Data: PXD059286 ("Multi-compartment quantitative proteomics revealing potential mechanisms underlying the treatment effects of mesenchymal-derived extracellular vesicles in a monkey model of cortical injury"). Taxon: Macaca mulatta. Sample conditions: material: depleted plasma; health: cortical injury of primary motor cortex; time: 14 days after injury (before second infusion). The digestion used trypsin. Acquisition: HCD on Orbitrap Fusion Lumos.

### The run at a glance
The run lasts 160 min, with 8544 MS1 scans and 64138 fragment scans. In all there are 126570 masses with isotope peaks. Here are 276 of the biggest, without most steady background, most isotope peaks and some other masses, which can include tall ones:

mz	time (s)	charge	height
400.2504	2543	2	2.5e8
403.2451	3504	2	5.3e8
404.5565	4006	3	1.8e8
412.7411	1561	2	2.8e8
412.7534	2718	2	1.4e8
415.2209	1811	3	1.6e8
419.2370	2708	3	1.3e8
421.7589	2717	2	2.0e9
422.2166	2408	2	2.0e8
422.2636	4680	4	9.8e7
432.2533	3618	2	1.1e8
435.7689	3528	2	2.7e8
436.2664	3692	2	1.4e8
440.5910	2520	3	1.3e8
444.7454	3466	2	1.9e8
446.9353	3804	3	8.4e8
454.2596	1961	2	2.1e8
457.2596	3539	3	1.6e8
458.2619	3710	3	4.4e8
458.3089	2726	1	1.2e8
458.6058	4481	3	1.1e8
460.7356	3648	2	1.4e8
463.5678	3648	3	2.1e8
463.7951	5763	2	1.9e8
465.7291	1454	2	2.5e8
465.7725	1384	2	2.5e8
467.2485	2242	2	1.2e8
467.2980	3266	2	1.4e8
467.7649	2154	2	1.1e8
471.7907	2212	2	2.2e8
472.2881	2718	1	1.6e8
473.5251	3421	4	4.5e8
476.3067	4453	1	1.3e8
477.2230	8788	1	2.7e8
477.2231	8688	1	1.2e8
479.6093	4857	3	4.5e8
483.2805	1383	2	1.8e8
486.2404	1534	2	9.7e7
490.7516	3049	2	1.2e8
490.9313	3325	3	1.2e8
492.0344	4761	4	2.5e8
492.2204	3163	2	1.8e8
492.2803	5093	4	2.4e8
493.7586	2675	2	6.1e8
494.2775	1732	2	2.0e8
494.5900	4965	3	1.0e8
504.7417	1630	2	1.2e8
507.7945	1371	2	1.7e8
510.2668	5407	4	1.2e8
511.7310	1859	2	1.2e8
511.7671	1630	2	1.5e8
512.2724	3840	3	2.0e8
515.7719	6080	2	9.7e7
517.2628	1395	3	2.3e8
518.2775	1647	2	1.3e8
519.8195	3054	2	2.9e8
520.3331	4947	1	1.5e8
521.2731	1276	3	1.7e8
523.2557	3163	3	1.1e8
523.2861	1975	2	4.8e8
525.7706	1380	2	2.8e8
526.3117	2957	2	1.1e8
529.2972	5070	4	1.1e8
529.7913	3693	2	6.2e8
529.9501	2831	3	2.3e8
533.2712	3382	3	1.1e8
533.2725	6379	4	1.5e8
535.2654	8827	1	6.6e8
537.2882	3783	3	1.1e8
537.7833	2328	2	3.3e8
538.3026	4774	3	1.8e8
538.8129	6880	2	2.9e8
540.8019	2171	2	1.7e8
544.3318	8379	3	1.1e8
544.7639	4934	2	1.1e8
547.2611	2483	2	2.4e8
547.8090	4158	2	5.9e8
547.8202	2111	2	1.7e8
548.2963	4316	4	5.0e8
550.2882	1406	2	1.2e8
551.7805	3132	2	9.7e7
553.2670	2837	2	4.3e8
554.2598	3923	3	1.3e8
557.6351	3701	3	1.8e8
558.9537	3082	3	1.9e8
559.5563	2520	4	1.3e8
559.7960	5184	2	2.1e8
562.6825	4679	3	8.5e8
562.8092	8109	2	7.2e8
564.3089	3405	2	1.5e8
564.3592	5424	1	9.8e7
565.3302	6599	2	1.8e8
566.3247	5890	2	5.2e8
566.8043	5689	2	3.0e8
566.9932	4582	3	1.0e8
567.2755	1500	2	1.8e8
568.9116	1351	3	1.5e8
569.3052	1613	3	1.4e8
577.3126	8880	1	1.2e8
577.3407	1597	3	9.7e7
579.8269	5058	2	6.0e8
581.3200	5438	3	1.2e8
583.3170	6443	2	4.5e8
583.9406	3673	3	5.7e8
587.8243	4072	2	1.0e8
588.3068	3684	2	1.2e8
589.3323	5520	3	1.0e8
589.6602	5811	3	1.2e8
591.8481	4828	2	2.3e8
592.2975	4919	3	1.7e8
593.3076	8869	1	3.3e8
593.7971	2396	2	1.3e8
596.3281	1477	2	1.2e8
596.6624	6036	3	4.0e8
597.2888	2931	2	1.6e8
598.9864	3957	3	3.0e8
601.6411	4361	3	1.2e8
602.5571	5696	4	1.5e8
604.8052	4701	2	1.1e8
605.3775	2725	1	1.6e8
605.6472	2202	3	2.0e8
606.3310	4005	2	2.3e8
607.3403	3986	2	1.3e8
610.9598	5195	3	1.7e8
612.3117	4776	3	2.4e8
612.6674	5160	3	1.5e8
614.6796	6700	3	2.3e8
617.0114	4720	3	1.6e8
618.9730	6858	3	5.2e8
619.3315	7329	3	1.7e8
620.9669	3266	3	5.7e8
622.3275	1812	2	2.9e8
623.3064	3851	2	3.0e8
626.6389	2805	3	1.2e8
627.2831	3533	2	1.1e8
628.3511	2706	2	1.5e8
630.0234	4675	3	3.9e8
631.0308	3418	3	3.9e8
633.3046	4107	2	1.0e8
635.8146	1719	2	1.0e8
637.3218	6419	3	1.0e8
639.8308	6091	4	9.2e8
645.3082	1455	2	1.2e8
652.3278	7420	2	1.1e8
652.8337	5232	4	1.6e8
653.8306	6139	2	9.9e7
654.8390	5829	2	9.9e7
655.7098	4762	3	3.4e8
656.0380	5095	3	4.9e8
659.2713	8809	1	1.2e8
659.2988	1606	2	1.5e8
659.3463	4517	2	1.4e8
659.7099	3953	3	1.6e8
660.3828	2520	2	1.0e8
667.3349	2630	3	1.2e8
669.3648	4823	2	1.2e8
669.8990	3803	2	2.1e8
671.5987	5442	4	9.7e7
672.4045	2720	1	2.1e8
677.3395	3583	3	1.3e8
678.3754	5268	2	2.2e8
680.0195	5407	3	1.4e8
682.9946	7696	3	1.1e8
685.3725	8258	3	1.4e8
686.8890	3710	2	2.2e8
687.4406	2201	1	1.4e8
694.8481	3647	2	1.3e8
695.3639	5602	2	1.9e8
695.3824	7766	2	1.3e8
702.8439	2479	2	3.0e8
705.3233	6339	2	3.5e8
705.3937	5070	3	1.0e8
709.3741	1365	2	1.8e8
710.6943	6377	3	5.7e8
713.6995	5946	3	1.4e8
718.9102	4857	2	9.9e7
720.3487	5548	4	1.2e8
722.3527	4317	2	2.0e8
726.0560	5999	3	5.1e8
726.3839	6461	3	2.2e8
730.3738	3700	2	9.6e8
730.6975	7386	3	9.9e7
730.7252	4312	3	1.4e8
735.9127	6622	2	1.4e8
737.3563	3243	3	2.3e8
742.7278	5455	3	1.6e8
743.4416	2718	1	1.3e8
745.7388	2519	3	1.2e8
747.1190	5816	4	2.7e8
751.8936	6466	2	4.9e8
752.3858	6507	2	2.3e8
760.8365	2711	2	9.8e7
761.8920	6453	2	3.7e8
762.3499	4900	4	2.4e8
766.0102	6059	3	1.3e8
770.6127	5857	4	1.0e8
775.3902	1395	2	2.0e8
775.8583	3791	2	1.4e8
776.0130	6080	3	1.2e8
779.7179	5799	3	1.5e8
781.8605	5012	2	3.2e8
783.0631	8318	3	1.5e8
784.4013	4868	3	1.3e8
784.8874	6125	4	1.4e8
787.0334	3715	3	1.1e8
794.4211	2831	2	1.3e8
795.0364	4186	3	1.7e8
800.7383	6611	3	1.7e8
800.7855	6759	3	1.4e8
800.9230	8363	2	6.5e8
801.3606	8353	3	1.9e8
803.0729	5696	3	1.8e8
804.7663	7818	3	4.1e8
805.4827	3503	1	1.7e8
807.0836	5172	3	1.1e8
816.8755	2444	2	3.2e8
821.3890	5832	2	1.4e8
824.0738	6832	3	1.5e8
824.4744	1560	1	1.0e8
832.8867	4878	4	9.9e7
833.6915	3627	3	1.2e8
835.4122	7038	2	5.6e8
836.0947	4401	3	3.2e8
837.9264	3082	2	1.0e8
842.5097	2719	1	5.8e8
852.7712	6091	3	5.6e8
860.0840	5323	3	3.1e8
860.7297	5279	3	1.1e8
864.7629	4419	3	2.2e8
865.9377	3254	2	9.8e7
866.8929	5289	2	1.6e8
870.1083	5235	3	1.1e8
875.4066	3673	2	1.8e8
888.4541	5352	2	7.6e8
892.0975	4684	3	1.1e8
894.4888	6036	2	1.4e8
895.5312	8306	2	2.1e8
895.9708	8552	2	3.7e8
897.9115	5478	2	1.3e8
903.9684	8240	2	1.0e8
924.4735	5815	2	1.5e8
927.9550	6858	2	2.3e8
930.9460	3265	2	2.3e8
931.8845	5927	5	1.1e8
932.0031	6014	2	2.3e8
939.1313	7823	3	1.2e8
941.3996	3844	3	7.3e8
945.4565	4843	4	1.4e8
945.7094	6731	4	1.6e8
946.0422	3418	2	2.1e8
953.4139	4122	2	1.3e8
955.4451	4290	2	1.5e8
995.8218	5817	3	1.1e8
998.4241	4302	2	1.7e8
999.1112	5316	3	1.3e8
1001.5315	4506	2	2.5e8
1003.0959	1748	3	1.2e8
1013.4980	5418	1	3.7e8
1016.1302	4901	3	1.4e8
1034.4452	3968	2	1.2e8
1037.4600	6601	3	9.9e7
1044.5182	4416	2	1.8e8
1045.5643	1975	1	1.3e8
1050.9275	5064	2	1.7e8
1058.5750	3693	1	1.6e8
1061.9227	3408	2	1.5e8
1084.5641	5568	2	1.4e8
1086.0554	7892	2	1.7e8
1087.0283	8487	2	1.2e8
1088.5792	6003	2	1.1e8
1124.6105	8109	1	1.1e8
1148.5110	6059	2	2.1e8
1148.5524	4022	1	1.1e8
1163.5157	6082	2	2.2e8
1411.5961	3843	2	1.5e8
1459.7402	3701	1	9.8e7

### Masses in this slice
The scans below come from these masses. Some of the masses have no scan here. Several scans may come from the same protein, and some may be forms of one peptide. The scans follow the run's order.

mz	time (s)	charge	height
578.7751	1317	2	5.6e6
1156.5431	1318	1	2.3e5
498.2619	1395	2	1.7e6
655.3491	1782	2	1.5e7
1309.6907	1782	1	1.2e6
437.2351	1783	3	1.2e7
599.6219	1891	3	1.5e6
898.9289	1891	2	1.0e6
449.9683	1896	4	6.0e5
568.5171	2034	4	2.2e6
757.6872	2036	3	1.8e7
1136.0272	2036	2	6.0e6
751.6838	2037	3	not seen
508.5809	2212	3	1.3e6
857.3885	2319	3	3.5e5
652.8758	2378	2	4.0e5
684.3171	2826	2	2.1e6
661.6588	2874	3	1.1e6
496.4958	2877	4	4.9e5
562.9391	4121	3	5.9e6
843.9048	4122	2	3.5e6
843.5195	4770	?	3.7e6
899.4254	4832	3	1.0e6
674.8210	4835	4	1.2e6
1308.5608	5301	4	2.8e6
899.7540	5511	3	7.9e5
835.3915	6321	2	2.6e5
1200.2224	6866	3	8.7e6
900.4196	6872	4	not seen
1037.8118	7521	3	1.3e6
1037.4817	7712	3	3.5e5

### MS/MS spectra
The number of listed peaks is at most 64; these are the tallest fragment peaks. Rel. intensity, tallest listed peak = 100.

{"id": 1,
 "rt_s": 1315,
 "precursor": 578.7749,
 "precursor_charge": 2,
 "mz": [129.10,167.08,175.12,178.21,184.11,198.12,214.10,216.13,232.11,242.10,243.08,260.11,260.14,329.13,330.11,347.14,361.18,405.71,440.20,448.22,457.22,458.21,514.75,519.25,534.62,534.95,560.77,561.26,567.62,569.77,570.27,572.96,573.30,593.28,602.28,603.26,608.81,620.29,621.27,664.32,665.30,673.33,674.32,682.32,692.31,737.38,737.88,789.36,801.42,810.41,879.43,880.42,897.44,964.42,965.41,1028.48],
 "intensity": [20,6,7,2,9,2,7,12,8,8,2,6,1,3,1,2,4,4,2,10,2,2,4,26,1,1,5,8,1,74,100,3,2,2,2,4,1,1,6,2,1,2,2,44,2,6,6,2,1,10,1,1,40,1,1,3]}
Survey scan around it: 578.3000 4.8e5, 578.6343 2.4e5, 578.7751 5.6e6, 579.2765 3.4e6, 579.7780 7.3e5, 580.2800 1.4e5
Leading candidate: QMSKYASGER
Posterior probability: 99%
Identified fragments: 175.12 = y1, 198.12 = internal-SK-H2O, 216.13 = internal-SK, 232.11 = a2, 242.10 = b2-H2O, 243.08 = b2-NH3, 260.11 = b2, 329.13 = b3-H2O, 330.11 = b3-NH3, 347.14 = b3, 361.18 = y3, 405.71 = y7++, 448.22 = y4, 457.22 = b4-H2O, 458.21 = b4-NH3, 514.75 = y9++, 519.25 = y5, 569.77 = p-H2O++, 570.27 = p-NH3++, 620.29 = b5-H2O, 621.27 = b5-NH3, 682.32 = y6, 692.31 = b6-NH3, 810.41 = y7, 879.43 = y8-H2O, 880.42 = y8-NH3, 897.44 = y8, 964.42 = b9-H2O, 965.41 = b9-NH3, 1028.48 = y9

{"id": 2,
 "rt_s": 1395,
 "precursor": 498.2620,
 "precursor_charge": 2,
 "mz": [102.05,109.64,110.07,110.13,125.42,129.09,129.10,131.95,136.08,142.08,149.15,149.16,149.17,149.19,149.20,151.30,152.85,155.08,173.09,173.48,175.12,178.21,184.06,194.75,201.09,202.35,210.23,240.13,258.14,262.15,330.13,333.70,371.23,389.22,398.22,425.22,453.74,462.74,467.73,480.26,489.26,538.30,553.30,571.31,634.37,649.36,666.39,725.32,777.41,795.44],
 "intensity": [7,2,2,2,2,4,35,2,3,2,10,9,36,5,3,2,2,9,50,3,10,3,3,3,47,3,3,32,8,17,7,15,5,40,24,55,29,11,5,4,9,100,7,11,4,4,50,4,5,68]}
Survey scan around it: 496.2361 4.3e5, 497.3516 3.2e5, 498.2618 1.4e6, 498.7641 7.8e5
Leading candidate: AEEKLYSR
Posterior probability: 99%
Identified fragments: 102.05 = E immonium, 136.08 = Y immonium, 173.09 = a2, 175.12 = y1, 201.09 = b2, 240.13 = internal-EK-H2O, 258.14 = internal-EK, 262.15 = y2, 330.13 = b3, 333.70 = y5++, 371.23 = internal-EKL, 389.22 = y6-H2O++, 398.22 = y6++, 425.22 = y3, 453.74 = y7-H2O++, 462.74 = y7++, 489.26 = p-H2O++, 538.30 = y4, 553.30 = b5-H2O, 571.31 = b5, 649.36 = y5-NH3, 666.39 = y5, 795.44 = y6

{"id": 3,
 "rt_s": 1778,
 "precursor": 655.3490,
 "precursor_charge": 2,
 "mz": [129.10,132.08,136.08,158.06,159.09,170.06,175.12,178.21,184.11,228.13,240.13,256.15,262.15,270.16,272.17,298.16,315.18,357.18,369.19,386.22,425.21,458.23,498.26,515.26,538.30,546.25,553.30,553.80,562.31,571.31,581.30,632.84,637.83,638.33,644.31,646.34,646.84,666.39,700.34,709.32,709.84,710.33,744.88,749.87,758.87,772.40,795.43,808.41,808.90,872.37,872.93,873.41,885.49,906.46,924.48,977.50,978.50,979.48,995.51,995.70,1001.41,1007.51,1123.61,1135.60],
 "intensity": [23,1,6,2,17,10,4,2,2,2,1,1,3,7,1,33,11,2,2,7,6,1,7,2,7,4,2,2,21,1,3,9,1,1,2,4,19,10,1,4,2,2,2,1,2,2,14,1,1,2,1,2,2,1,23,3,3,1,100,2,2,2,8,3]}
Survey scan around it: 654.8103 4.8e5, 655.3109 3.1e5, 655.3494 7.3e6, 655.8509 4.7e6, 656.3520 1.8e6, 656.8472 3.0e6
Against scan 2, the neutral mass is about 314.17 Da heavier. Shared peaks include scan 2's y1, y2, y3, y4, y5 and y6. Shifted by that mass: that scan's b2 to 515.26 (b4 here), b3 to 644.31 (b5 here), b5 to 885.49 (b7 here).
Leading candidate: WKAEEKLYSR
Posterior probability: 99%
Identified fragments: 136.08 = Y immonium, 159.09 = W immonium, 175.12 = y1, 262.15 = y2, 298.16 = b2-NH3, 315.18 = b2, 369.19 = b3-NH3, 386.22 = b3, 425.21 = y3, 458.23 = internal-KAEE, 498.26 = y8++, 515.26 = b4, 538.30 = y4, 553.30 = y9-H2O++, 553.80 = y9-NH3++, 562.31 = y9++, 644.31 = b5, 646.34 = p-H2O++, 646.84 = p-NH3++, 666.39 = y5, 772.40 = b6, 795.43 = y6, 885.49 = b7, 906.46 = y7-H2O, 924.48 = y7, 977.50 = y8-H2O, 978.50 = y8-NH3, 995.51 = y8, 1123.61 = y9

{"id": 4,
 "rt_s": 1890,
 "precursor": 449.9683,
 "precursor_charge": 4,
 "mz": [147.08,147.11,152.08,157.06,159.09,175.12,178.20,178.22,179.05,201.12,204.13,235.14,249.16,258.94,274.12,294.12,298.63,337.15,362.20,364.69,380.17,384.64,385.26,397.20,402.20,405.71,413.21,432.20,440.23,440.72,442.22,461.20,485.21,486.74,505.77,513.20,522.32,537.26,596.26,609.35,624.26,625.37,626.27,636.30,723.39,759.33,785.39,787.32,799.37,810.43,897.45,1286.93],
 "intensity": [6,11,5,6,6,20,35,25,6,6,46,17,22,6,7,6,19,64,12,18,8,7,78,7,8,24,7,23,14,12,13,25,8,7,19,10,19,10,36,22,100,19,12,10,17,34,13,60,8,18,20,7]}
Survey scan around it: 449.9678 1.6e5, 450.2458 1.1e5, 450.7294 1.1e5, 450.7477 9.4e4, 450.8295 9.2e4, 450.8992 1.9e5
Leading candidate: C(cam)RSGYYLSSNSHPLR
Posterior probability: 99%
Identified fragments: 175.12 = y1, 201.12 = internal-LS, 362.20 = y6++, 385.26 = y3, 397.20 = y7-NH3++, 402.20 = internal-LSSN, 405.71 = y7++, 440.23 = y8-H2O++, 440.72 = y8-NH3++, 461.20 = b4, 505.77 = y9++, 522.32 = y4, 596.26 = a5, 609.35 = y5, 624.26 = b5, 723.39 = y6, 759.33 = a6, 787.32 = b6, 810.43 = y7, 897.45 = y8

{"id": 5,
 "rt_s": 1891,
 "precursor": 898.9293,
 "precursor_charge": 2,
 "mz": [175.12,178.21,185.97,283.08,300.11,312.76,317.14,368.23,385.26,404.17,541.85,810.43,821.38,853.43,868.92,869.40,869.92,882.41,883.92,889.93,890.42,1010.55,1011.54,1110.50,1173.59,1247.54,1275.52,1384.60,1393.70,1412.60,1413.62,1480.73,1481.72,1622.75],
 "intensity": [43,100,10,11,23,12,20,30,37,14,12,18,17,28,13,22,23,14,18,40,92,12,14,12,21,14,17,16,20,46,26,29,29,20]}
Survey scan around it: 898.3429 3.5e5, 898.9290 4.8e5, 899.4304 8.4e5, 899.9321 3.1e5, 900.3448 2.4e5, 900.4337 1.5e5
The same neutral mass as scan 4, at another charge and at about the same time. Recurring here: scan 4's y1, y3 and y7.
Leading candidate: C(cam)RSGYYLSSNSHPLR
Posterior probability: 99%
Identified fragments: 175.12 = y1, 300.11 = b2-NH3, 317.14 = b2, 368.23 = y3-NH3, 385.26 = y3, 404.17 = b3, 810.43 = y7, 889.93 = p-H2O++, 890.42 = p-NH3++, 1010.55 = y9, 1173.59 = y10, 1275.52 = b11, 1393.70 = y12, 1412.60 = b12, 1480.73 = y13, 1622.75 = b14

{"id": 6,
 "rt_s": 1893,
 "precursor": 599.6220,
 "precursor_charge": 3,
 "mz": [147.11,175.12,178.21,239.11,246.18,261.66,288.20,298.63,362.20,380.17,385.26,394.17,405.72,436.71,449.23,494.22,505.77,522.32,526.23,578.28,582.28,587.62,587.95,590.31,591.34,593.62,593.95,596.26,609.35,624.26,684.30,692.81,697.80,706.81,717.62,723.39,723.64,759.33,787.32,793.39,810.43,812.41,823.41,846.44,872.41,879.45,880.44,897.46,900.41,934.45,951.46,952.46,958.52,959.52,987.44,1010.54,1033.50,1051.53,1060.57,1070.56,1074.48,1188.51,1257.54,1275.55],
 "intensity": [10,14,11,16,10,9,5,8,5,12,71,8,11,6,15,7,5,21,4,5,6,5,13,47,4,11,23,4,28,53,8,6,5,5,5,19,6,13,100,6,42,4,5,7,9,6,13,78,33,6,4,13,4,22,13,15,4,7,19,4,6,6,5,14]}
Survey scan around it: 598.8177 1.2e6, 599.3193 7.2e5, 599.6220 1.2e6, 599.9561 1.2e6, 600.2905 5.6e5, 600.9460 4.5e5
The same neutral mass as scan 4, in a different charge state and at about the same time. Shared peaks include scan 4's y4, y5, y6, y6++, y7, y7++, y8 and y9++.
Leading candidate: C(cam)RSGYYLSSNSHPLR
Posterior probability: 99%
Identified fragments: 175.12 = y1, 261.66 = y4++, 288.20 = y2, 362.20 = y6++, 385.26 = y3, 394.17 = b6++, 405.72 = y7++, 449.23 = y8++, 494.22 = b8++, 505.77 = y9++, 522.32 = y4, 591.34 = y5-H2O, 593.62 = p-H2O+++, 593.95 = p-NH3+++, 596.26 = a5, 609.35 = y5, 624.26 = b5, 697.80 = b12-H2O++, 706.81 = b12++, 723.39 = y6, 759.33 = a6, 787.32 = b6, 793.39 = y7-NH3, 810.43 = y7, 872.41 = a7, 879.45 = y8-H2O, 880.44 = y8-NH3, 897.46 = y8, 900.41 = b7, 987.44 = b8, 1010.54 = y9, 1188.51 = b10, 1257.54 = b11-H2O, 1275.55 = b11

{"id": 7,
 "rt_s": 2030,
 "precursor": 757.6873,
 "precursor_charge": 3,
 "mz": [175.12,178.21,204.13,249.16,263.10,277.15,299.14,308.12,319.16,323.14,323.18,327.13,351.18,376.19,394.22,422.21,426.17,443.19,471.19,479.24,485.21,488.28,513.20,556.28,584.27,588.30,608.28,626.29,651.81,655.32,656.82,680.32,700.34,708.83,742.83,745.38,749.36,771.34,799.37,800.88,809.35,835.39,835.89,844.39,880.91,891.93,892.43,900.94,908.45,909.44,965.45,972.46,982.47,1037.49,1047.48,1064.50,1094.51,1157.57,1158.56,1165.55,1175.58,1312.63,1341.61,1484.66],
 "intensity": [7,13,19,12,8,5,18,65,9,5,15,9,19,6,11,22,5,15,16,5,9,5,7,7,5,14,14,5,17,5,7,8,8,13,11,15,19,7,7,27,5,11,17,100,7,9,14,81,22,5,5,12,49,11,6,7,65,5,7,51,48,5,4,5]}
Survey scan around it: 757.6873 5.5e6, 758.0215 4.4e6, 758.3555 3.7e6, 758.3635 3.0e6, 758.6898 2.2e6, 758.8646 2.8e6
Leading candidate: SGYYLSSNSHPLRTTC(cam)QDGK
Posterior probability: 99%
Identified fragments: 204.13 = y2, 249.16 = internal-YL-CO, 277.15 = internal-YL, 299.14 = internal-YY-CO, 308.12 = b3, 319.16 = y3, 327.13 = internal-YY, 426.17 = internal-SNSH, 443.19 = a4, 471.19 = b4, 556.28 = a5, 584.27 = b5, 588.30 = y10++, 655.32 = y17+++, 656.82 = y11++, 700.34 = y12++, 800.88 = y14++, 809.35 = y7, 835.39 = y15-H2O++, 835.89 = y15-NH3++, 844.39 = y15++, 891.93 = y16-H2O++, 892.43 = y16-NH3++, 900.94 = y16++, 965.45 = y8, 982.47 = y17++, 1157.57 = y10-H2O, 1158.56 = y10-NH3, 1175.58 = y10, 1312.63 = y11

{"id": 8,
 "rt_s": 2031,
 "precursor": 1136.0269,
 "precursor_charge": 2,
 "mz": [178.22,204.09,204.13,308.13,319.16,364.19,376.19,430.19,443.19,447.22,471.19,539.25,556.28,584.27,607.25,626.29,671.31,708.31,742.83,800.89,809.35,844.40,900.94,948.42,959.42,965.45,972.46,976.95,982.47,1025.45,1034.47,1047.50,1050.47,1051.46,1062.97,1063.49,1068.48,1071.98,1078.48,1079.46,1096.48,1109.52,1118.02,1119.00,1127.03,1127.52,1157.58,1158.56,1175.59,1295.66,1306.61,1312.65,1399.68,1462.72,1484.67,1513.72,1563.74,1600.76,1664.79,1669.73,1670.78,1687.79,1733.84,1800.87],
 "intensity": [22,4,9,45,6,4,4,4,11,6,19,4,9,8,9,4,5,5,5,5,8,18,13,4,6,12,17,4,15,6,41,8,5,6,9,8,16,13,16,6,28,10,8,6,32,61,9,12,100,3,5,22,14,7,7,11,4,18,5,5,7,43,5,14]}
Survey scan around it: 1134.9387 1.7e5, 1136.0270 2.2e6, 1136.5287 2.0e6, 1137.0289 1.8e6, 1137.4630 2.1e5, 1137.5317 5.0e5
Same neutral mass as scan 7, in a different charge state and at about the same time. The peaks in common include scan 7's y7, y8, y10, y11, y14++, y15++, y16++ and y17++.
Leading candidate: SGYYLSSNSHPLRTTC(cam)QDGK
Posterior probability: 99%
Identified fragments: 204.13 = y2, 308.13 = b3, 319.16 = y3, 364.19 = internal-YLS, 430.19 = y4-NH3, 443.19 = a4, 447.22 = y4, 471.19 = b4, 556.28 = a5, 584.27 = b5, 607.25 = y5, 671.31 = b6, 708.31 = y6, 800.89 = y14++, 809.35 = y7, 844.40 = y15++, 900.94 = y16++, 948.42 = y8-NH3, 959.42 = b9, 965.45 = y8, 976.95 = b17++, 982.47 = y17++, 1025.45 = b18-H2O++, 1034.47 = b18++, 1062.97 = b19++, 1068.48 = a10, 1078.48 = b10-H2O, 1096.48 = b10, 1127.03 = p-H2O++, 1127.52 = p-NH3++, 1157.58 = y10-H2O, 1158.56 = y10-NH3, 1175.59 = y10, 1306.61 = b12, 1312.65 = y11, 1399.68 = y12, 1462.72 = b13, 1513.72 = y13, 1600.76 = y14, 1664.79 = b15, 1670.78 = y15-NH3, 1687.79 = y15, 1800.87 = y16

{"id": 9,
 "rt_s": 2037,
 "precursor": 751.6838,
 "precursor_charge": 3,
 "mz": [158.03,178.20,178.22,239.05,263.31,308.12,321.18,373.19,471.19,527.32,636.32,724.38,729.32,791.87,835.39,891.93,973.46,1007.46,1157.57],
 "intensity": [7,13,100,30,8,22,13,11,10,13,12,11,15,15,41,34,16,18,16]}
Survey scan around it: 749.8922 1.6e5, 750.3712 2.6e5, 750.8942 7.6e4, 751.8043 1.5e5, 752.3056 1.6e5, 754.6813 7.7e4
Leading candidate: SGYYLSSNSHPLRTTC(cam)QD(-h2o)GK
Posterior probability: 15%
Not ruled out: SGYYLSSNSHPLRT(-h2o)TC(cam)QDGK, 10%; SGYYLSSNSHPLRTT(-h2o)C(cam)QDGK, 10%
The doubt is over which residue is modified.
Identified fragments (best match): 308.12 = b3, 471.19 = b4, 791.87 = y14++, 835.39 = y15++, 891.93 = y16++, 973.46 = y17++, 1157.57 = y10

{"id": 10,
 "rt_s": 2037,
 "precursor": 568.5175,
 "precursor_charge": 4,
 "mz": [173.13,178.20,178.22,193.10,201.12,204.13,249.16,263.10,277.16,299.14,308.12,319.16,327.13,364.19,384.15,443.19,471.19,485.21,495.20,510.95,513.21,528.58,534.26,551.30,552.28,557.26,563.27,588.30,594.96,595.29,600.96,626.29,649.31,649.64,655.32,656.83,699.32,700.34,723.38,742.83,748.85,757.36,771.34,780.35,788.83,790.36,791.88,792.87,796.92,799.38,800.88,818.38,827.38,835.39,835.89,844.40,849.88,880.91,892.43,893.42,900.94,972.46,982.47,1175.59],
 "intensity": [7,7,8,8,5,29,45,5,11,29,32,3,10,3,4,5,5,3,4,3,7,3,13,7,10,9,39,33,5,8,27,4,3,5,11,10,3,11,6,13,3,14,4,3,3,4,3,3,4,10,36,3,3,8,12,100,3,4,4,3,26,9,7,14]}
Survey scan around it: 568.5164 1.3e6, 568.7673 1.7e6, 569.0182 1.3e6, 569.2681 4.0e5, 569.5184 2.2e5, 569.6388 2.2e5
Same neutral mass as scan 7, in a different charge state and at about the same time. Shared peaks include that scan's y10++, y11++, y12++, y14++, y15++, y16++, y17++ and y17+++.
Leading candidate: SGYYLSSNSHPLRTTC(cam)QDGK
Posterior probability: 99%
Identified fragments: 173.13 = internal-LS-CO, 201.12 = internal-LS, 204.13 = y2, 249.16 = internal-YL-CO, 277.16 = internal-YL, 299.14 = internal-YY-CO, 308.12 = b3, 319.16 = y3, 327.13 = internal-YY, 364.19 = internal-YLS, 384.15 = internal-GYY, 443.19 = a4, 471.19 = b4, 534.26 = y14+++, 563.27 = y15+++, 588.30 = y10++, 600.96 = y16+++, 655.32 = y17+++, 656.83 = y11++, 700.34 = y12++, 748.85 = y13-NH3++, 757.36 = y13++, 791.88 = y14-H2O++, 800.88 = y14++, 835.39 = y15-H2O++, 835.89 = y15-NH3++, 844.40 = y15++, 892.43 = y16-NH3++, 900.94 = y16++, 982.47 = y17++, 1175.59 = y10

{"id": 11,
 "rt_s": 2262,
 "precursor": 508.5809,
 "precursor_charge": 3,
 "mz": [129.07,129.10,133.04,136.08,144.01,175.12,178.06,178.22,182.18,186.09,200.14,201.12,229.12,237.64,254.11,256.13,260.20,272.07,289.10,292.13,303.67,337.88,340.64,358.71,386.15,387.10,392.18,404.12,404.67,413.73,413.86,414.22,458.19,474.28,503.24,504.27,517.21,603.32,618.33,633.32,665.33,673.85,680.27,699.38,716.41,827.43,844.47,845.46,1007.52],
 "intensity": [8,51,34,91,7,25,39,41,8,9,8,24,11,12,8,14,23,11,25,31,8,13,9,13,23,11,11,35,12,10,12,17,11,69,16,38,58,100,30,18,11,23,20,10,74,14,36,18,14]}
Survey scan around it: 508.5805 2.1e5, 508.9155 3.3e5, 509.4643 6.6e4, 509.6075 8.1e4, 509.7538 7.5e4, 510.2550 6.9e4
Leading candidate: C(cam)QDLYQLEGNKR
Posterior probability: 99%
Identified fragments: 133.04 = a1, 136.08 = Y immonium, 175.12 = y1, 201.12 = internal-DL-CO, 229.12 = internal-DL, 237.64 = y4++, 272.07 = b2-NH3, 289.10 = b2, 292.13 = internal-YQ, 358.71 = y6++, 387.10 = b3-NH3, 392.18 = internal-DLY, 404.12 = b3, 413.73 = y7-H2O++, 414.22 = y7-NH3++, 474.28 = y4, 504.27 = y8++, 517.21 = b4, 603.32 = y5, 618.33 = y10++, 673.85 = y11-NH3++, 680.27 = b5, 699.38 = y6-NH3, 716.41 = y6, 827.43 = y7-NH3, 844.47 = y7, 1007.52 = y8

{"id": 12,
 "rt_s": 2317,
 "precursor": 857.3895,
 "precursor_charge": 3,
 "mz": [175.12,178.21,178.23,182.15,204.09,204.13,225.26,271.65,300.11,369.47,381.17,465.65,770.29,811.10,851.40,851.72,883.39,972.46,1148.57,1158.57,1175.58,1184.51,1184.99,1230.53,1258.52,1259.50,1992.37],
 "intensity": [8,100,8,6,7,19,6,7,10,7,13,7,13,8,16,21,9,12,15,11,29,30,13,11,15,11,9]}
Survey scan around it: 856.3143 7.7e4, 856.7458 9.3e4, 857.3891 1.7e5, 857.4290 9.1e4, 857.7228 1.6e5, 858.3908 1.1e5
Leading candidate: C(pyrocam)RSGYYLSSNSHPLRTTC(cam)QDGK
Posterior probability: 40%
Identified fragments: 204.13 = y2, 300.11 = b2, 770.29 = b6, 851.72 = p-NH3+++, 1175.58 = y10, 1258.52 = b11

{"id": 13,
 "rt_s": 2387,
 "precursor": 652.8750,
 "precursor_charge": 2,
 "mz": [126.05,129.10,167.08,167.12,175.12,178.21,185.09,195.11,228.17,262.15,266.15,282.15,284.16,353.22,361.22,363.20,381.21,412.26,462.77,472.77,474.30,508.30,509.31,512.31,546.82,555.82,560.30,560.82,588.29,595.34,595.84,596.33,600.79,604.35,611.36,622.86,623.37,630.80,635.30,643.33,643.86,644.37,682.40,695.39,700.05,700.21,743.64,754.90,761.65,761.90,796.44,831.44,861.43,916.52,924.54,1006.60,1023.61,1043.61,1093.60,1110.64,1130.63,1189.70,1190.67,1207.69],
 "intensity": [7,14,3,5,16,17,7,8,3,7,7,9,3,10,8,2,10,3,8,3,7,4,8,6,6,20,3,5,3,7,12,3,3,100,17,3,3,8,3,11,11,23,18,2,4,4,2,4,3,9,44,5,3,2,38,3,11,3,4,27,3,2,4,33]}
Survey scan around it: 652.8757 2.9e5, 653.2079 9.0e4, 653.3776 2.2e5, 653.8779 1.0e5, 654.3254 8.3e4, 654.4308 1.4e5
Leading candidate: PPSVKNAHIVSR
Posterior probability: 99%
Identified fragments: 167.08 = internal-PS-H2O, 167.12 = a2, 175.12 = y1, 185.09 = internal-PS, 195.11 = b2, 228.17 = internal-VK, 262.15 = y2, 266.15 = internal-PSV-H2O, 282.15 = b3, 284.16 = internal-PSV, 353.22 = a4, 361.22 = y3, 363.20 = b4-H2O, 381.21 = b4, 412.26 = internal-PSVK, 462.77 = y8++, 472.77 = b9++, 474.30 = y4, 509.31 = b5, 512.31 = y9++, 546.82 = y10-H2O++, 555.82 = y10++, 595.34 = y11-H2O++, 595.84 = y11-NH3++, 604.35 = y11++, 611.36 = y5, 643.86 = p-H2O++, 644.37 = p-NH3++, 682.40 = y6, 796.44 = y7, 831.44 = b8, 924.54 = y8, 1023.61 = y9, 1043.61 = b10, 1110.64 = y10, 1130.63 = b11, 1190.67 = y11-NH3, 1207.69 = y11

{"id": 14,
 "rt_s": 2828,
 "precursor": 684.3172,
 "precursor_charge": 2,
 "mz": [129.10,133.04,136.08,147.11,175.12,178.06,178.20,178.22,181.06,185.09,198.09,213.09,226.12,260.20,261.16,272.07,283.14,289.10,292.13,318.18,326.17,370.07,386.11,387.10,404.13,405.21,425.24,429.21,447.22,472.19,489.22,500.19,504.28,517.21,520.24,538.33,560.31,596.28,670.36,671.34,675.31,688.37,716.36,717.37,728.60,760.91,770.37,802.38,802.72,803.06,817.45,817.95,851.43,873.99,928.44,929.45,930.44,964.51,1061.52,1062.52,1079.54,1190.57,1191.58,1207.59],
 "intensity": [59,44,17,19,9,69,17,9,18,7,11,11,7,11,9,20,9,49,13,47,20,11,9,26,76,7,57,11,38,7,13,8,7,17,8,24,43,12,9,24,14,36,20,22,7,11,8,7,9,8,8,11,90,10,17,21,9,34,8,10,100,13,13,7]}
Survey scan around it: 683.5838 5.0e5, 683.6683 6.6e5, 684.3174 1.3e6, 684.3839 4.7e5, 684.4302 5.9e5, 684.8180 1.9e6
Relative to scan 11, this peptide measures about 156.10 Da lighter. Recurring here: scan 11's b2, b3 and b4. Shifted by that mass: scan 11's y4 to 318.18 (y3 here), y5 to 447.22 (y4 here), y6 to 560.31 (y5 here), y7 to 688.37 (y6 here), y8 to 851.43 (y7 here).
Leading candidate: C(cam)QDLYQLEGNK
Posterior probability: 99%
Identified fragments: 129.10 = y1-H2O, 133.04 = a1, 136.08 = Y immonium, 147.11 = y1, 261.16 = y2, 272.07 = b2-NH3, 289.10 = b2, 292.13 = internal-YQ, 318.18 = y3, 386.11 = b3-H2O, 387.10 = b3-NH3, 404.13 = b3, 405.21 = internal-LYQ, 429.21 = y4-H2O, 447.22 = y4, 489.22 = a4, 500.19 = b4-NH3, 517.21 = b4, 520.24 = internal-QDLY, 560.31 = y5, 671.34 = y6-NH3, 675.31 = p-H2O++, 688.37 = y6, 851.43 = y7, 964.51 = y8, 1062.52 = y9-NH3, 1079.54 = y9, 1190.57 = y10-NH3, 1191.58 = y10-NH3 13C

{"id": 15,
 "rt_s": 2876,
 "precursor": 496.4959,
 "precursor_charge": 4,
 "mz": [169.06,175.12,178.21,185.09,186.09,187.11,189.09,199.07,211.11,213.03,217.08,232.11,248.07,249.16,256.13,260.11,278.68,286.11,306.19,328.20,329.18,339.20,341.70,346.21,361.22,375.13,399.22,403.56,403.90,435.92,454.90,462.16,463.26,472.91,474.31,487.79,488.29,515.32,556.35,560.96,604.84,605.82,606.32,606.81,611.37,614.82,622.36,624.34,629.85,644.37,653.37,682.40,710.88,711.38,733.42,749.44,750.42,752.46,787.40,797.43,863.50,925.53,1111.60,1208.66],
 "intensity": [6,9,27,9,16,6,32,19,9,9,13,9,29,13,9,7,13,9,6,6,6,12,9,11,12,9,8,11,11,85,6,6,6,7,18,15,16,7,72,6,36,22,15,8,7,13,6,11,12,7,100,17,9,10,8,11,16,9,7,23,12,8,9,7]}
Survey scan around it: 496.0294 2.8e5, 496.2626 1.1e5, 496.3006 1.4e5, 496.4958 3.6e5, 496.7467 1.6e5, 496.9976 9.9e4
Compared with scan 13, the neutral mass is about 678.22 Da heavier. Shared peaks include scan 13's y1, y3, y4, y5 and y6.
Leading candidate: DTSC(cam)VDPPSVKN(deam)AHIVSR
Posterior probability: 99%
Identified fragments: 175.12 = y1, 185.09 = internal-PS, 187.11 = internal-SV, 189.09 = a2, 199.07 = b2-H2O, 217.08 = b2, 232.11 = internal-C(cam)V-CO, 248.07 = internal-SC(cam), 260.11 = internal-C(cam)V, 286.11 = b3-H2O, 306.19 = y5++, 341.70 = y6++, 361.22 = y3, 375.13 = internal-C(cam)VD, 399.22 = y7++, 403.56 = y11+++, 403.90 = y11+++ 13C, 435.92 = y12+++, 462.16 = internal-SC(cam)VD, 463.26 = y8++, 474.31 = y4, 604.84 = y11++, 611.37 = y5, 624.34 = internal-PPSVKN(deam), 644.37 = y12-H2O++, 653.37 = y12++, 682.40 = y6, 710.88 = y13++, 711.38 = y13++ 13C, 797.43 = y7, 925.53 = y8

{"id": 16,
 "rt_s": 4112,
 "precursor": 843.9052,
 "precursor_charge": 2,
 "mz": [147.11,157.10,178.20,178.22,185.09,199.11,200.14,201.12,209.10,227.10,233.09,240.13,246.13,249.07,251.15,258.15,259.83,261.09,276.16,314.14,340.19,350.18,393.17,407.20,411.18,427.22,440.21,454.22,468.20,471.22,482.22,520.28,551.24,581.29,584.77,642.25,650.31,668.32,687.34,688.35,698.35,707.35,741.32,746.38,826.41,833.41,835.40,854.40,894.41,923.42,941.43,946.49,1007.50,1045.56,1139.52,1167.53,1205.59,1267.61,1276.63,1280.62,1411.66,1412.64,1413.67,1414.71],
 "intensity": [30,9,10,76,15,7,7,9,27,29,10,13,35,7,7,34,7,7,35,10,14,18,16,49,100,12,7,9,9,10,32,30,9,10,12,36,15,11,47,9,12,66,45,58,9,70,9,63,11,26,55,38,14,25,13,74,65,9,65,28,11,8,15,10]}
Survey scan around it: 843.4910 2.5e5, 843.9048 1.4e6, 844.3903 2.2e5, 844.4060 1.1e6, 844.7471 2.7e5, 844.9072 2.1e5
Leading candidate: C(cam)LHAC(cam)VISPEIMEK
Posterior probability: 99%
Identified fragments: 147.11 = y1, 157.10 = internal-SP-CO, 185.09 = internal-SP, 199.11 = internal-PE-CO, 201.12 = internal-IS, 209.10 = internal-HA, 227.10 = internal-PE, 233.09 = internal-ME-CO, 246.13 = a2, 251.15 = internal-LH, 258.15 = y2-H2O, 261.09 = internal-ME, 276.16 = y2, 314.14 = internal-SPE, 340.19 = internal-PEI, 393.17 = b3-H2O, 407.20 = y3, 411.18 = b3, 427.22 = internal-ISPE, 454.22 = a4, 468.20 = internal-HAC(cam)V, 471.22 = b8++, 482.22 = b4, 520.28 = y4, 642.25 = b5, 707.35 = y12++, 741.32 = b6, 746.38 = y6, 826.41 = a7, 833.41 = y7, 854.40 = b7, 923.42 = b8-H2O, 941.43 = b8, 946.49 = y8, 1045.56 = y9, 1167.53 = b10, 1205.59 = y10, 1276.63 = y11, 1280.62 = b11, 1411.66 = b12

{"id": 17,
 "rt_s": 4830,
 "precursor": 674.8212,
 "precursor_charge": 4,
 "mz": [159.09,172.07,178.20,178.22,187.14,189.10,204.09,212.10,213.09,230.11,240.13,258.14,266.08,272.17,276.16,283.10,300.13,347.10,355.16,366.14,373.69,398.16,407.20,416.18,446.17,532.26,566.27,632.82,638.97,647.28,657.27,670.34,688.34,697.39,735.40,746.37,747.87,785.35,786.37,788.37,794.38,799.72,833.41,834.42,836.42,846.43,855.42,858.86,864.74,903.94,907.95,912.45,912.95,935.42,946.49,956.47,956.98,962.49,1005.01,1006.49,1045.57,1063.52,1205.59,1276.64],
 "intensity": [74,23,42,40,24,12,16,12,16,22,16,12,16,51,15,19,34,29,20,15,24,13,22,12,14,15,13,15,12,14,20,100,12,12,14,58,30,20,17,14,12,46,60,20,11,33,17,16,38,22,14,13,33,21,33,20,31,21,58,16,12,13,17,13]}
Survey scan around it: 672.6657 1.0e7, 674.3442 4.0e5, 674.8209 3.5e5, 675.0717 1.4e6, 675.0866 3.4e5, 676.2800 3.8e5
Against scan 16, this peptide measures about 1009.46 Da heavier. The peaks in common include scan 16's y2, y3, y6, y7, y8, y9, y10 and y11.
Leading candidate: NGQWSDPPKC(cam)LHAC(cam)VISPEIMEK
Posterior probability: 99%
Identified fragments: 159.09 = W immonium, 172.07 = b2, 213.09 = internal-DP, 258.14 = y2-H2O, 276.16 = y2, 283.10 = b3-NH3, 300.13 = b3, 373.69 = y6++, 407.20 = y3, 670.34 = y17+++, 746.37 = y6, 799.72 = y20+++, 833.41 = y7, 907.95 = y15++, 946.49 = y8, 956.47 = y16++, 956.98 = y16++ 13C, 1005.01 = y17++, 1045.57 = y9, 1205.59 = y10, 1276.64 = y11

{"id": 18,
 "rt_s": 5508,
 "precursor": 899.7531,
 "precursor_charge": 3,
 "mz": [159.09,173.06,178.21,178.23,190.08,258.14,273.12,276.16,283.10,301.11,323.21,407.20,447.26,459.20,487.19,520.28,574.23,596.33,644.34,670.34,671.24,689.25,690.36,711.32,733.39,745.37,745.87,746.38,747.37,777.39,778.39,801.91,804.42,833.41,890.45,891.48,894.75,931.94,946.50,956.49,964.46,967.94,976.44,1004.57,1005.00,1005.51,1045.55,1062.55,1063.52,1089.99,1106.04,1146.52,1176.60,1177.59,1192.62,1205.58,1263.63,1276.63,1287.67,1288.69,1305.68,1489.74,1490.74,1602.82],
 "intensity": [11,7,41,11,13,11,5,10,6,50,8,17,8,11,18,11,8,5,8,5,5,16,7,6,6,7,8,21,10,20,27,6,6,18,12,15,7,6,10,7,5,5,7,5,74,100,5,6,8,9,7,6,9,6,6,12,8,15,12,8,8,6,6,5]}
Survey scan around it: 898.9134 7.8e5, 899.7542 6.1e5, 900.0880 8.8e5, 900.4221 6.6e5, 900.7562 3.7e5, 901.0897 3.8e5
Relative to scan 17, this peptide measures about 0.98 Da heavier. The peaks in common include that scan's y6, y7, y8, y9, y10, y11, y16++ and y17++. Shifted by that mass: that scan's b2 to 173.06, b3 to 301.11.
Leading candidate: N(deam)GQWSDPPKC(cam)LHAC(cam)VISPEIMEK
Posterior probability: 98%
Identified fragments: 159.09 = W immonium, 173.06 = b2, 258.14 = y2-H2O, 273.12 = a3, 276.16 = y2, 283.10 = b3-H2O, 301.11 = b3, 323.21 = internal-PPK, 407.20 = y3, 459.20 = a4, 487.19 = b4, 520.28 = y4, 574.23 = b5, 596.33 = internal-PPKC(cam)L, 671.24 = b6-H2O, 689.25 = b6, 711.32 = b12++, 733.39 = internal-PPKC(cam)LH, 746.38 = y6, 833.41 = y7, 946.50 = y8, 956.49 = y16++, 967.94 = b17-NH3++, 976.44 = b17++, 1005.00 = y17++, 1005.51 = y17++ 13C, 1045.55 = y9, 1106.04 = y19++, 1205.58 = y10, 1276.63 = y11

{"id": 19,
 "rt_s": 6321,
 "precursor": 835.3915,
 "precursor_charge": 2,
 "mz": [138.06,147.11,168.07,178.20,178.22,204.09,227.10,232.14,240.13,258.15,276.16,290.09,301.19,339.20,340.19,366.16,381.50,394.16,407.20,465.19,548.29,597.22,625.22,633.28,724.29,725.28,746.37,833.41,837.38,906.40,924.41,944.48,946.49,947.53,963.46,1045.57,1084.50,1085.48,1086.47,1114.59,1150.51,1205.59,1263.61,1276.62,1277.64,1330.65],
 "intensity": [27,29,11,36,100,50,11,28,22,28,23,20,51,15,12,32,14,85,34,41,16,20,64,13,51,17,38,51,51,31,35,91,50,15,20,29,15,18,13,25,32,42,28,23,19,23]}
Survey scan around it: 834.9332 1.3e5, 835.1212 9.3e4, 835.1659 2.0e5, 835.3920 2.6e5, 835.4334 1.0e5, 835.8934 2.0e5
Against scan 16, this peptide measures about 17.03 Da lighter. Recurring here: that scan's y2, y3, y6, y7, y8, y9, y10 and y11. Moved by the same mass: scan 16's b3 to 394.16, b4 to 465.19, b5 to 625.22, b6 to 724.29, b7 to 837.38.
Leading candidate: C(pyrocam)LHAC(cam)VISPEIMEK
Posterior probability: 70%
Identified fragments: 147.11 = y1, 258.15 = y2-H2O, 276.16 = y2, 366.16 = a3, 394.16 = b3, 407.20 = y3, 465.19 = b4, 625.22 = b5, 724.29 = b6, 746.37 = y6, 833.41 = y7, 837.38 = b7, 906.40 = b8-H2O, 924.41 = b8, 946.49 = y8, 1045.57 = y9, 1150.51 = b10, 1205.59 = y10, 1276.62 = y11

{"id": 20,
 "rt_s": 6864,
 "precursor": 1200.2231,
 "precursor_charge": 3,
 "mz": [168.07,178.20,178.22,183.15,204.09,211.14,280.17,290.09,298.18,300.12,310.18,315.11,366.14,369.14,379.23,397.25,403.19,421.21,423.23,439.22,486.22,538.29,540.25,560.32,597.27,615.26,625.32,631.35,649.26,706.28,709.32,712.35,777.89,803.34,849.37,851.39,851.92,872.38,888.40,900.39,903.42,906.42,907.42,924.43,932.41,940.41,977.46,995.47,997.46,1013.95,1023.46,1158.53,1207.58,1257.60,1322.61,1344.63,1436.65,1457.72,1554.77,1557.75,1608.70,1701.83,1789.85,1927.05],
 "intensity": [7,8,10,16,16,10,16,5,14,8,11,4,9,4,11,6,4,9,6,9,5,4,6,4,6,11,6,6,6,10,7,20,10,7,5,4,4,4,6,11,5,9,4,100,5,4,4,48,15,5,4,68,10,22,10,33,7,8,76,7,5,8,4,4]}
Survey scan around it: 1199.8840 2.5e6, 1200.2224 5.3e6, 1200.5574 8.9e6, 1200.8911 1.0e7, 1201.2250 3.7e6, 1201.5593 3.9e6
Leading candidate: DSTGKC(cam)GPPPPIDNGDTTSFPLSVYAPDSSVEYK
Posterior probability: 99%
Identified fragments: 183.15 = internal-PI-CO, 211.14 = internal-PI, 280.17 = internal-PLS-H2O, 298.18 = internal-PLS, 300.12 = internal-PDS, 310.18 = y2, 315.11 = internal-C(cam)GP, 397.25 = internal-PLSV, 403.19 = internal-SSVE, 421.21 = y3-H2O, 423.23 = internal-PPID, 439.22 = y3, 486.22 = internal-PDSSV, 538.29 = y4, 615.26 = internal-PDSSVE, 625.32 = y5, 631.35 = internal-PLSVYA, 649.26 = b6, 706.28 = b7, 712.35 = y6, 777.89 = y14++, 803.34 = b8, 900.39 = b9, 906.42 = y8-H2O, 907.42 = y8-NH3, 924.43 = y8, 940.41 = b19-H2O++, 977.46 = y9-H2O, 995.47 = y9, 1013.95 = b20-H2O++, 1158.53 = y10, 1207.58 = b12, 1257.60 = y11, 1322.61 = b13, 1344.63 = y12, 1436.65 = b14, 1457.72 = y13, 1554.77 = y14, 1608.70 = b16, 1701.83 = y15

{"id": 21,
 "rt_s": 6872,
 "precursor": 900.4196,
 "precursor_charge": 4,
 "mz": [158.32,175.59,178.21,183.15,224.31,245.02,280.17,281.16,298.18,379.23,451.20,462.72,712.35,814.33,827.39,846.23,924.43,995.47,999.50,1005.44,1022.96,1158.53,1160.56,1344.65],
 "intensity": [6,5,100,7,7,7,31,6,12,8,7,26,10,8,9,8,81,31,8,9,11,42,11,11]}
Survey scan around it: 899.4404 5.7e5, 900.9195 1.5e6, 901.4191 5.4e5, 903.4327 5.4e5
The same neutral mass as scan 20, at another charge and at about the same time. The peaks in common include scan 20's y6, y8, y9, y10 and y12.
Leading candidate: DSTGKC(cam)GPPPPIDNGDTTSFPLSVYAPDSSVEYK
Posterior probability: 60%
Identified fragments: 280.17 = internal-PLS-H2O, 298.18 = internal-PLS, 462.72 = y8++, 712.35 = y6, 827.39 = y7, 924.43 = y8, 995.47 = y9, 1022.96 = b20++, 1158.53 = y10, 1344.65 = y12

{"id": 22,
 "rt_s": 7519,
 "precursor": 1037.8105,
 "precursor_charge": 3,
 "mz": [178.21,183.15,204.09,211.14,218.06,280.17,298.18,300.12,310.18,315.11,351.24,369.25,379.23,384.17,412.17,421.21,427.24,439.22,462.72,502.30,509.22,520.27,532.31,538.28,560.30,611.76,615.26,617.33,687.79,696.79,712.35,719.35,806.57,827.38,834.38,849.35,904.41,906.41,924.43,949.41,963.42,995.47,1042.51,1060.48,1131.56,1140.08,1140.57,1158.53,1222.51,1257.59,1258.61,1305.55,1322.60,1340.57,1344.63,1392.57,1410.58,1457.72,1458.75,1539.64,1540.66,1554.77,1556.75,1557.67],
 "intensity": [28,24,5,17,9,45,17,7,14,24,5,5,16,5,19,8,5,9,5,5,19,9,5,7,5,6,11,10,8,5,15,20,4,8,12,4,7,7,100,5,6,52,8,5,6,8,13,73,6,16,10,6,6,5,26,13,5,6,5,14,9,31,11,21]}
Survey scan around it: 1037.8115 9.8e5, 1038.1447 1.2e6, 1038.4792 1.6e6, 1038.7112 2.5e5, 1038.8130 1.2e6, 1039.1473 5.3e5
Relative to scan 20, the neutral mass is about 487.24 Da lighter. Shared peaks include that scan's y6, y8, y9, y10, y11, y12, y13 and y14. Moved by the same mass: that scan's b14 to 949.41 (b9 here).
Leading candidate: C(cam)GPPPPIDN(deam)GDTTSFPLSVYAPDSSVEYK
Posterior probability: 98%
Identified fragments: 183.15 = internal-PI-CO, 211.14 = internal-PI, 218.06 = b2, 280.17 = internal-PLS-H2O, 298.18 = internal-PLS, 300.12 = internal-PDS, 310.18 = y2, 315.11 = b3, 384.17 = a4, 412.17 = b4, 421.21 = y3-H2O, 439.22 = y3, 462.72 = y8++, 502.30 = internal-PPPPI, 509.22 = b5, 520.27 = y4-H2O, 538.28 = y4, 560.30 = internal-PLSVY, 615.26 = internal-PDSSVE, 617.33 = internal-PPPPID, 712.35 = y6, 719.35 = b7, 827.38 = y7, 834.38 = b8, 906.41 = y8-H2O, 924.43 = y8, 949.41 = b9, 995.47 = y9, 1158.53 = y10, 1222.51 = b12, 1257.59 = y11, 1305.55 = b13-H2O, 1344.63 = y12, 1392.57 = b14-H2O, 1410.58 = b14, 1457.72 = y13, 1539.64 = b15-H2O, 1554.77 = y14

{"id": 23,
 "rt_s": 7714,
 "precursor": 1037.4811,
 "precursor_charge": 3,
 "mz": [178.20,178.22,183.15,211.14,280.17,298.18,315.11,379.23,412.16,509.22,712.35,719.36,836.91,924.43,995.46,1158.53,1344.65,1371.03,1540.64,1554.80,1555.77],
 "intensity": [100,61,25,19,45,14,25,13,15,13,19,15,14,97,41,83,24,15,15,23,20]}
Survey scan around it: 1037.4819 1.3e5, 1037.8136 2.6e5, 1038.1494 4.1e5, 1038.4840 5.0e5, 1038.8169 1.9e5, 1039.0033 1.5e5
Compared with scan 22, this peptide measures about 0.99 Da lighter. The peaks in common include that scan's b4, b5, b7, y6, y8, y9, y10 and y12.
Leading candidate: C(cam)GPPPPIDNGDTTSFPLSVYAPDSSVEYK
Posterior probability: 90%
Identified fragments: 183.15 = internal-PI-CO, 211.14 = internal-PI, 280.17 = internal-PLS-H2O, 298.18 = internal-PLS, 315.11 = b3, 412.16 = b4, 509.22 = b5, 712.35 = y6, 719.36 = b7, 924.43 = y8, 995.46 = y9, 1158.53 = y10, 1344.65 = y12

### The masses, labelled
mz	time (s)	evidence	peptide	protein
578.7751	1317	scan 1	QMSKYASGER	CFH
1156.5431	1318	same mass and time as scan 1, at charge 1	QMSKYASGER	CFH
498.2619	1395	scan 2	AEEKLYSR	CFH
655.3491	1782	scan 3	WKAEEKLYSR	CFH
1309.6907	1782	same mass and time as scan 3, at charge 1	WKAEEKLYSR	CFH
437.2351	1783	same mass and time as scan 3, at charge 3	WKAEEKLYSR	CFH
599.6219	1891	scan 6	C(cam)RSGYYLSSNSHPLR	CFH
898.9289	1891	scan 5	C(cam)RSGYYLSSNSHPLR	CFH
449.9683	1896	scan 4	C(cam)RSGYYLSSNSHPLR	CFH
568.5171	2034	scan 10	SGYYLSSNSHPLRTTC(cam)QDGK	CFH
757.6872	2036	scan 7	SGYYLSSNSHPLRTTC(cam)QDGK	CFH
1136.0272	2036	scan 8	SGYYLSSNSHPLRTTC(cam)QDGK	CFH
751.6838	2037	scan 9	SGYYLSSNSHPLRTTC(cam)QD(-h2o)GK (only a guess)	CFH, if the peptide is right
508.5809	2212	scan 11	C(cam)QDLYQLEGNKR	CFH
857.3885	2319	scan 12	C(pyrocam)RSGYYLSSNSHPLRTTC(cam)QDGK (only a guess)	CFH, if the peptide is right
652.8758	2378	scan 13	PPSVKNAHIVSR	CFH
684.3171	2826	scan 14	C(cam)QDLYQLEGNK	CFH
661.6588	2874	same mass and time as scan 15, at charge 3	DTSC(cam)VDPPSVKN(deam)AHIVSR	CFH
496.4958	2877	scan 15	DTSC(cam)VDPPSVKN(deam)AHIVSR	CFH
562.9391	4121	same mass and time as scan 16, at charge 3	C(cam)LHAC(cam)VISPEIMEK	CFH
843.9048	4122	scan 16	C(cam)LHAC(cam)VISPEIMEK	CFH
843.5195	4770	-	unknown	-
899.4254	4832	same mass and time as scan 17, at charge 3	NGQWSDPPKC(cam)LHAC(cam)VISPEIMEK	CFH
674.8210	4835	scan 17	NGQWSDPPKC(cam)LHAC(cam)VISPEIMEK	CFH
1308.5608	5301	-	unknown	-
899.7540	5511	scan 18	N(deam)GQWSDPPKC(cam)LHAC(cam)VISPEIMEK	CFH
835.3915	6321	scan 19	C(pyrocam)LHAC(cam)VISPEIMEK (uncertain)	CFH, if the peptide is right
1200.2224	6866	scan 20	DSTGKC(cam)GPPPPIDNGDTTSFPLSVYAPDSSVEYK	CFH
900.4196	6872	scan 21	DSTGKC(cam)GPPPPIDNGDTTSFPLSVYAPDSSVEYK (uncertain)	CFH, if the peptide is right
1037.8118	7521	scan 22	C(cam)GPPPPIDN(deam)GDTTSFPLSVYAPDSSVEYK	CFH
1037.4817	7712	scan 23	C(cam)GPPPPIDNGDTTSFPLSVYAPDSSVEYK	CFH

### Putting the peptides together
- Scans 1, 2, 3, 4, 5, 6, 7, 8, 10, 11, 13, 14, 15, 16, 17, 18, 20, 22 and 23: 13 peptides of Complement factor H (CFH, H9H3P6). These scans cover residues 1045-1072, 1104-1149, 1154-1176, 1183-1192 and 1201-1222 of its 1235 residues. Scans 9, 12, 19 and 21 may belong here too.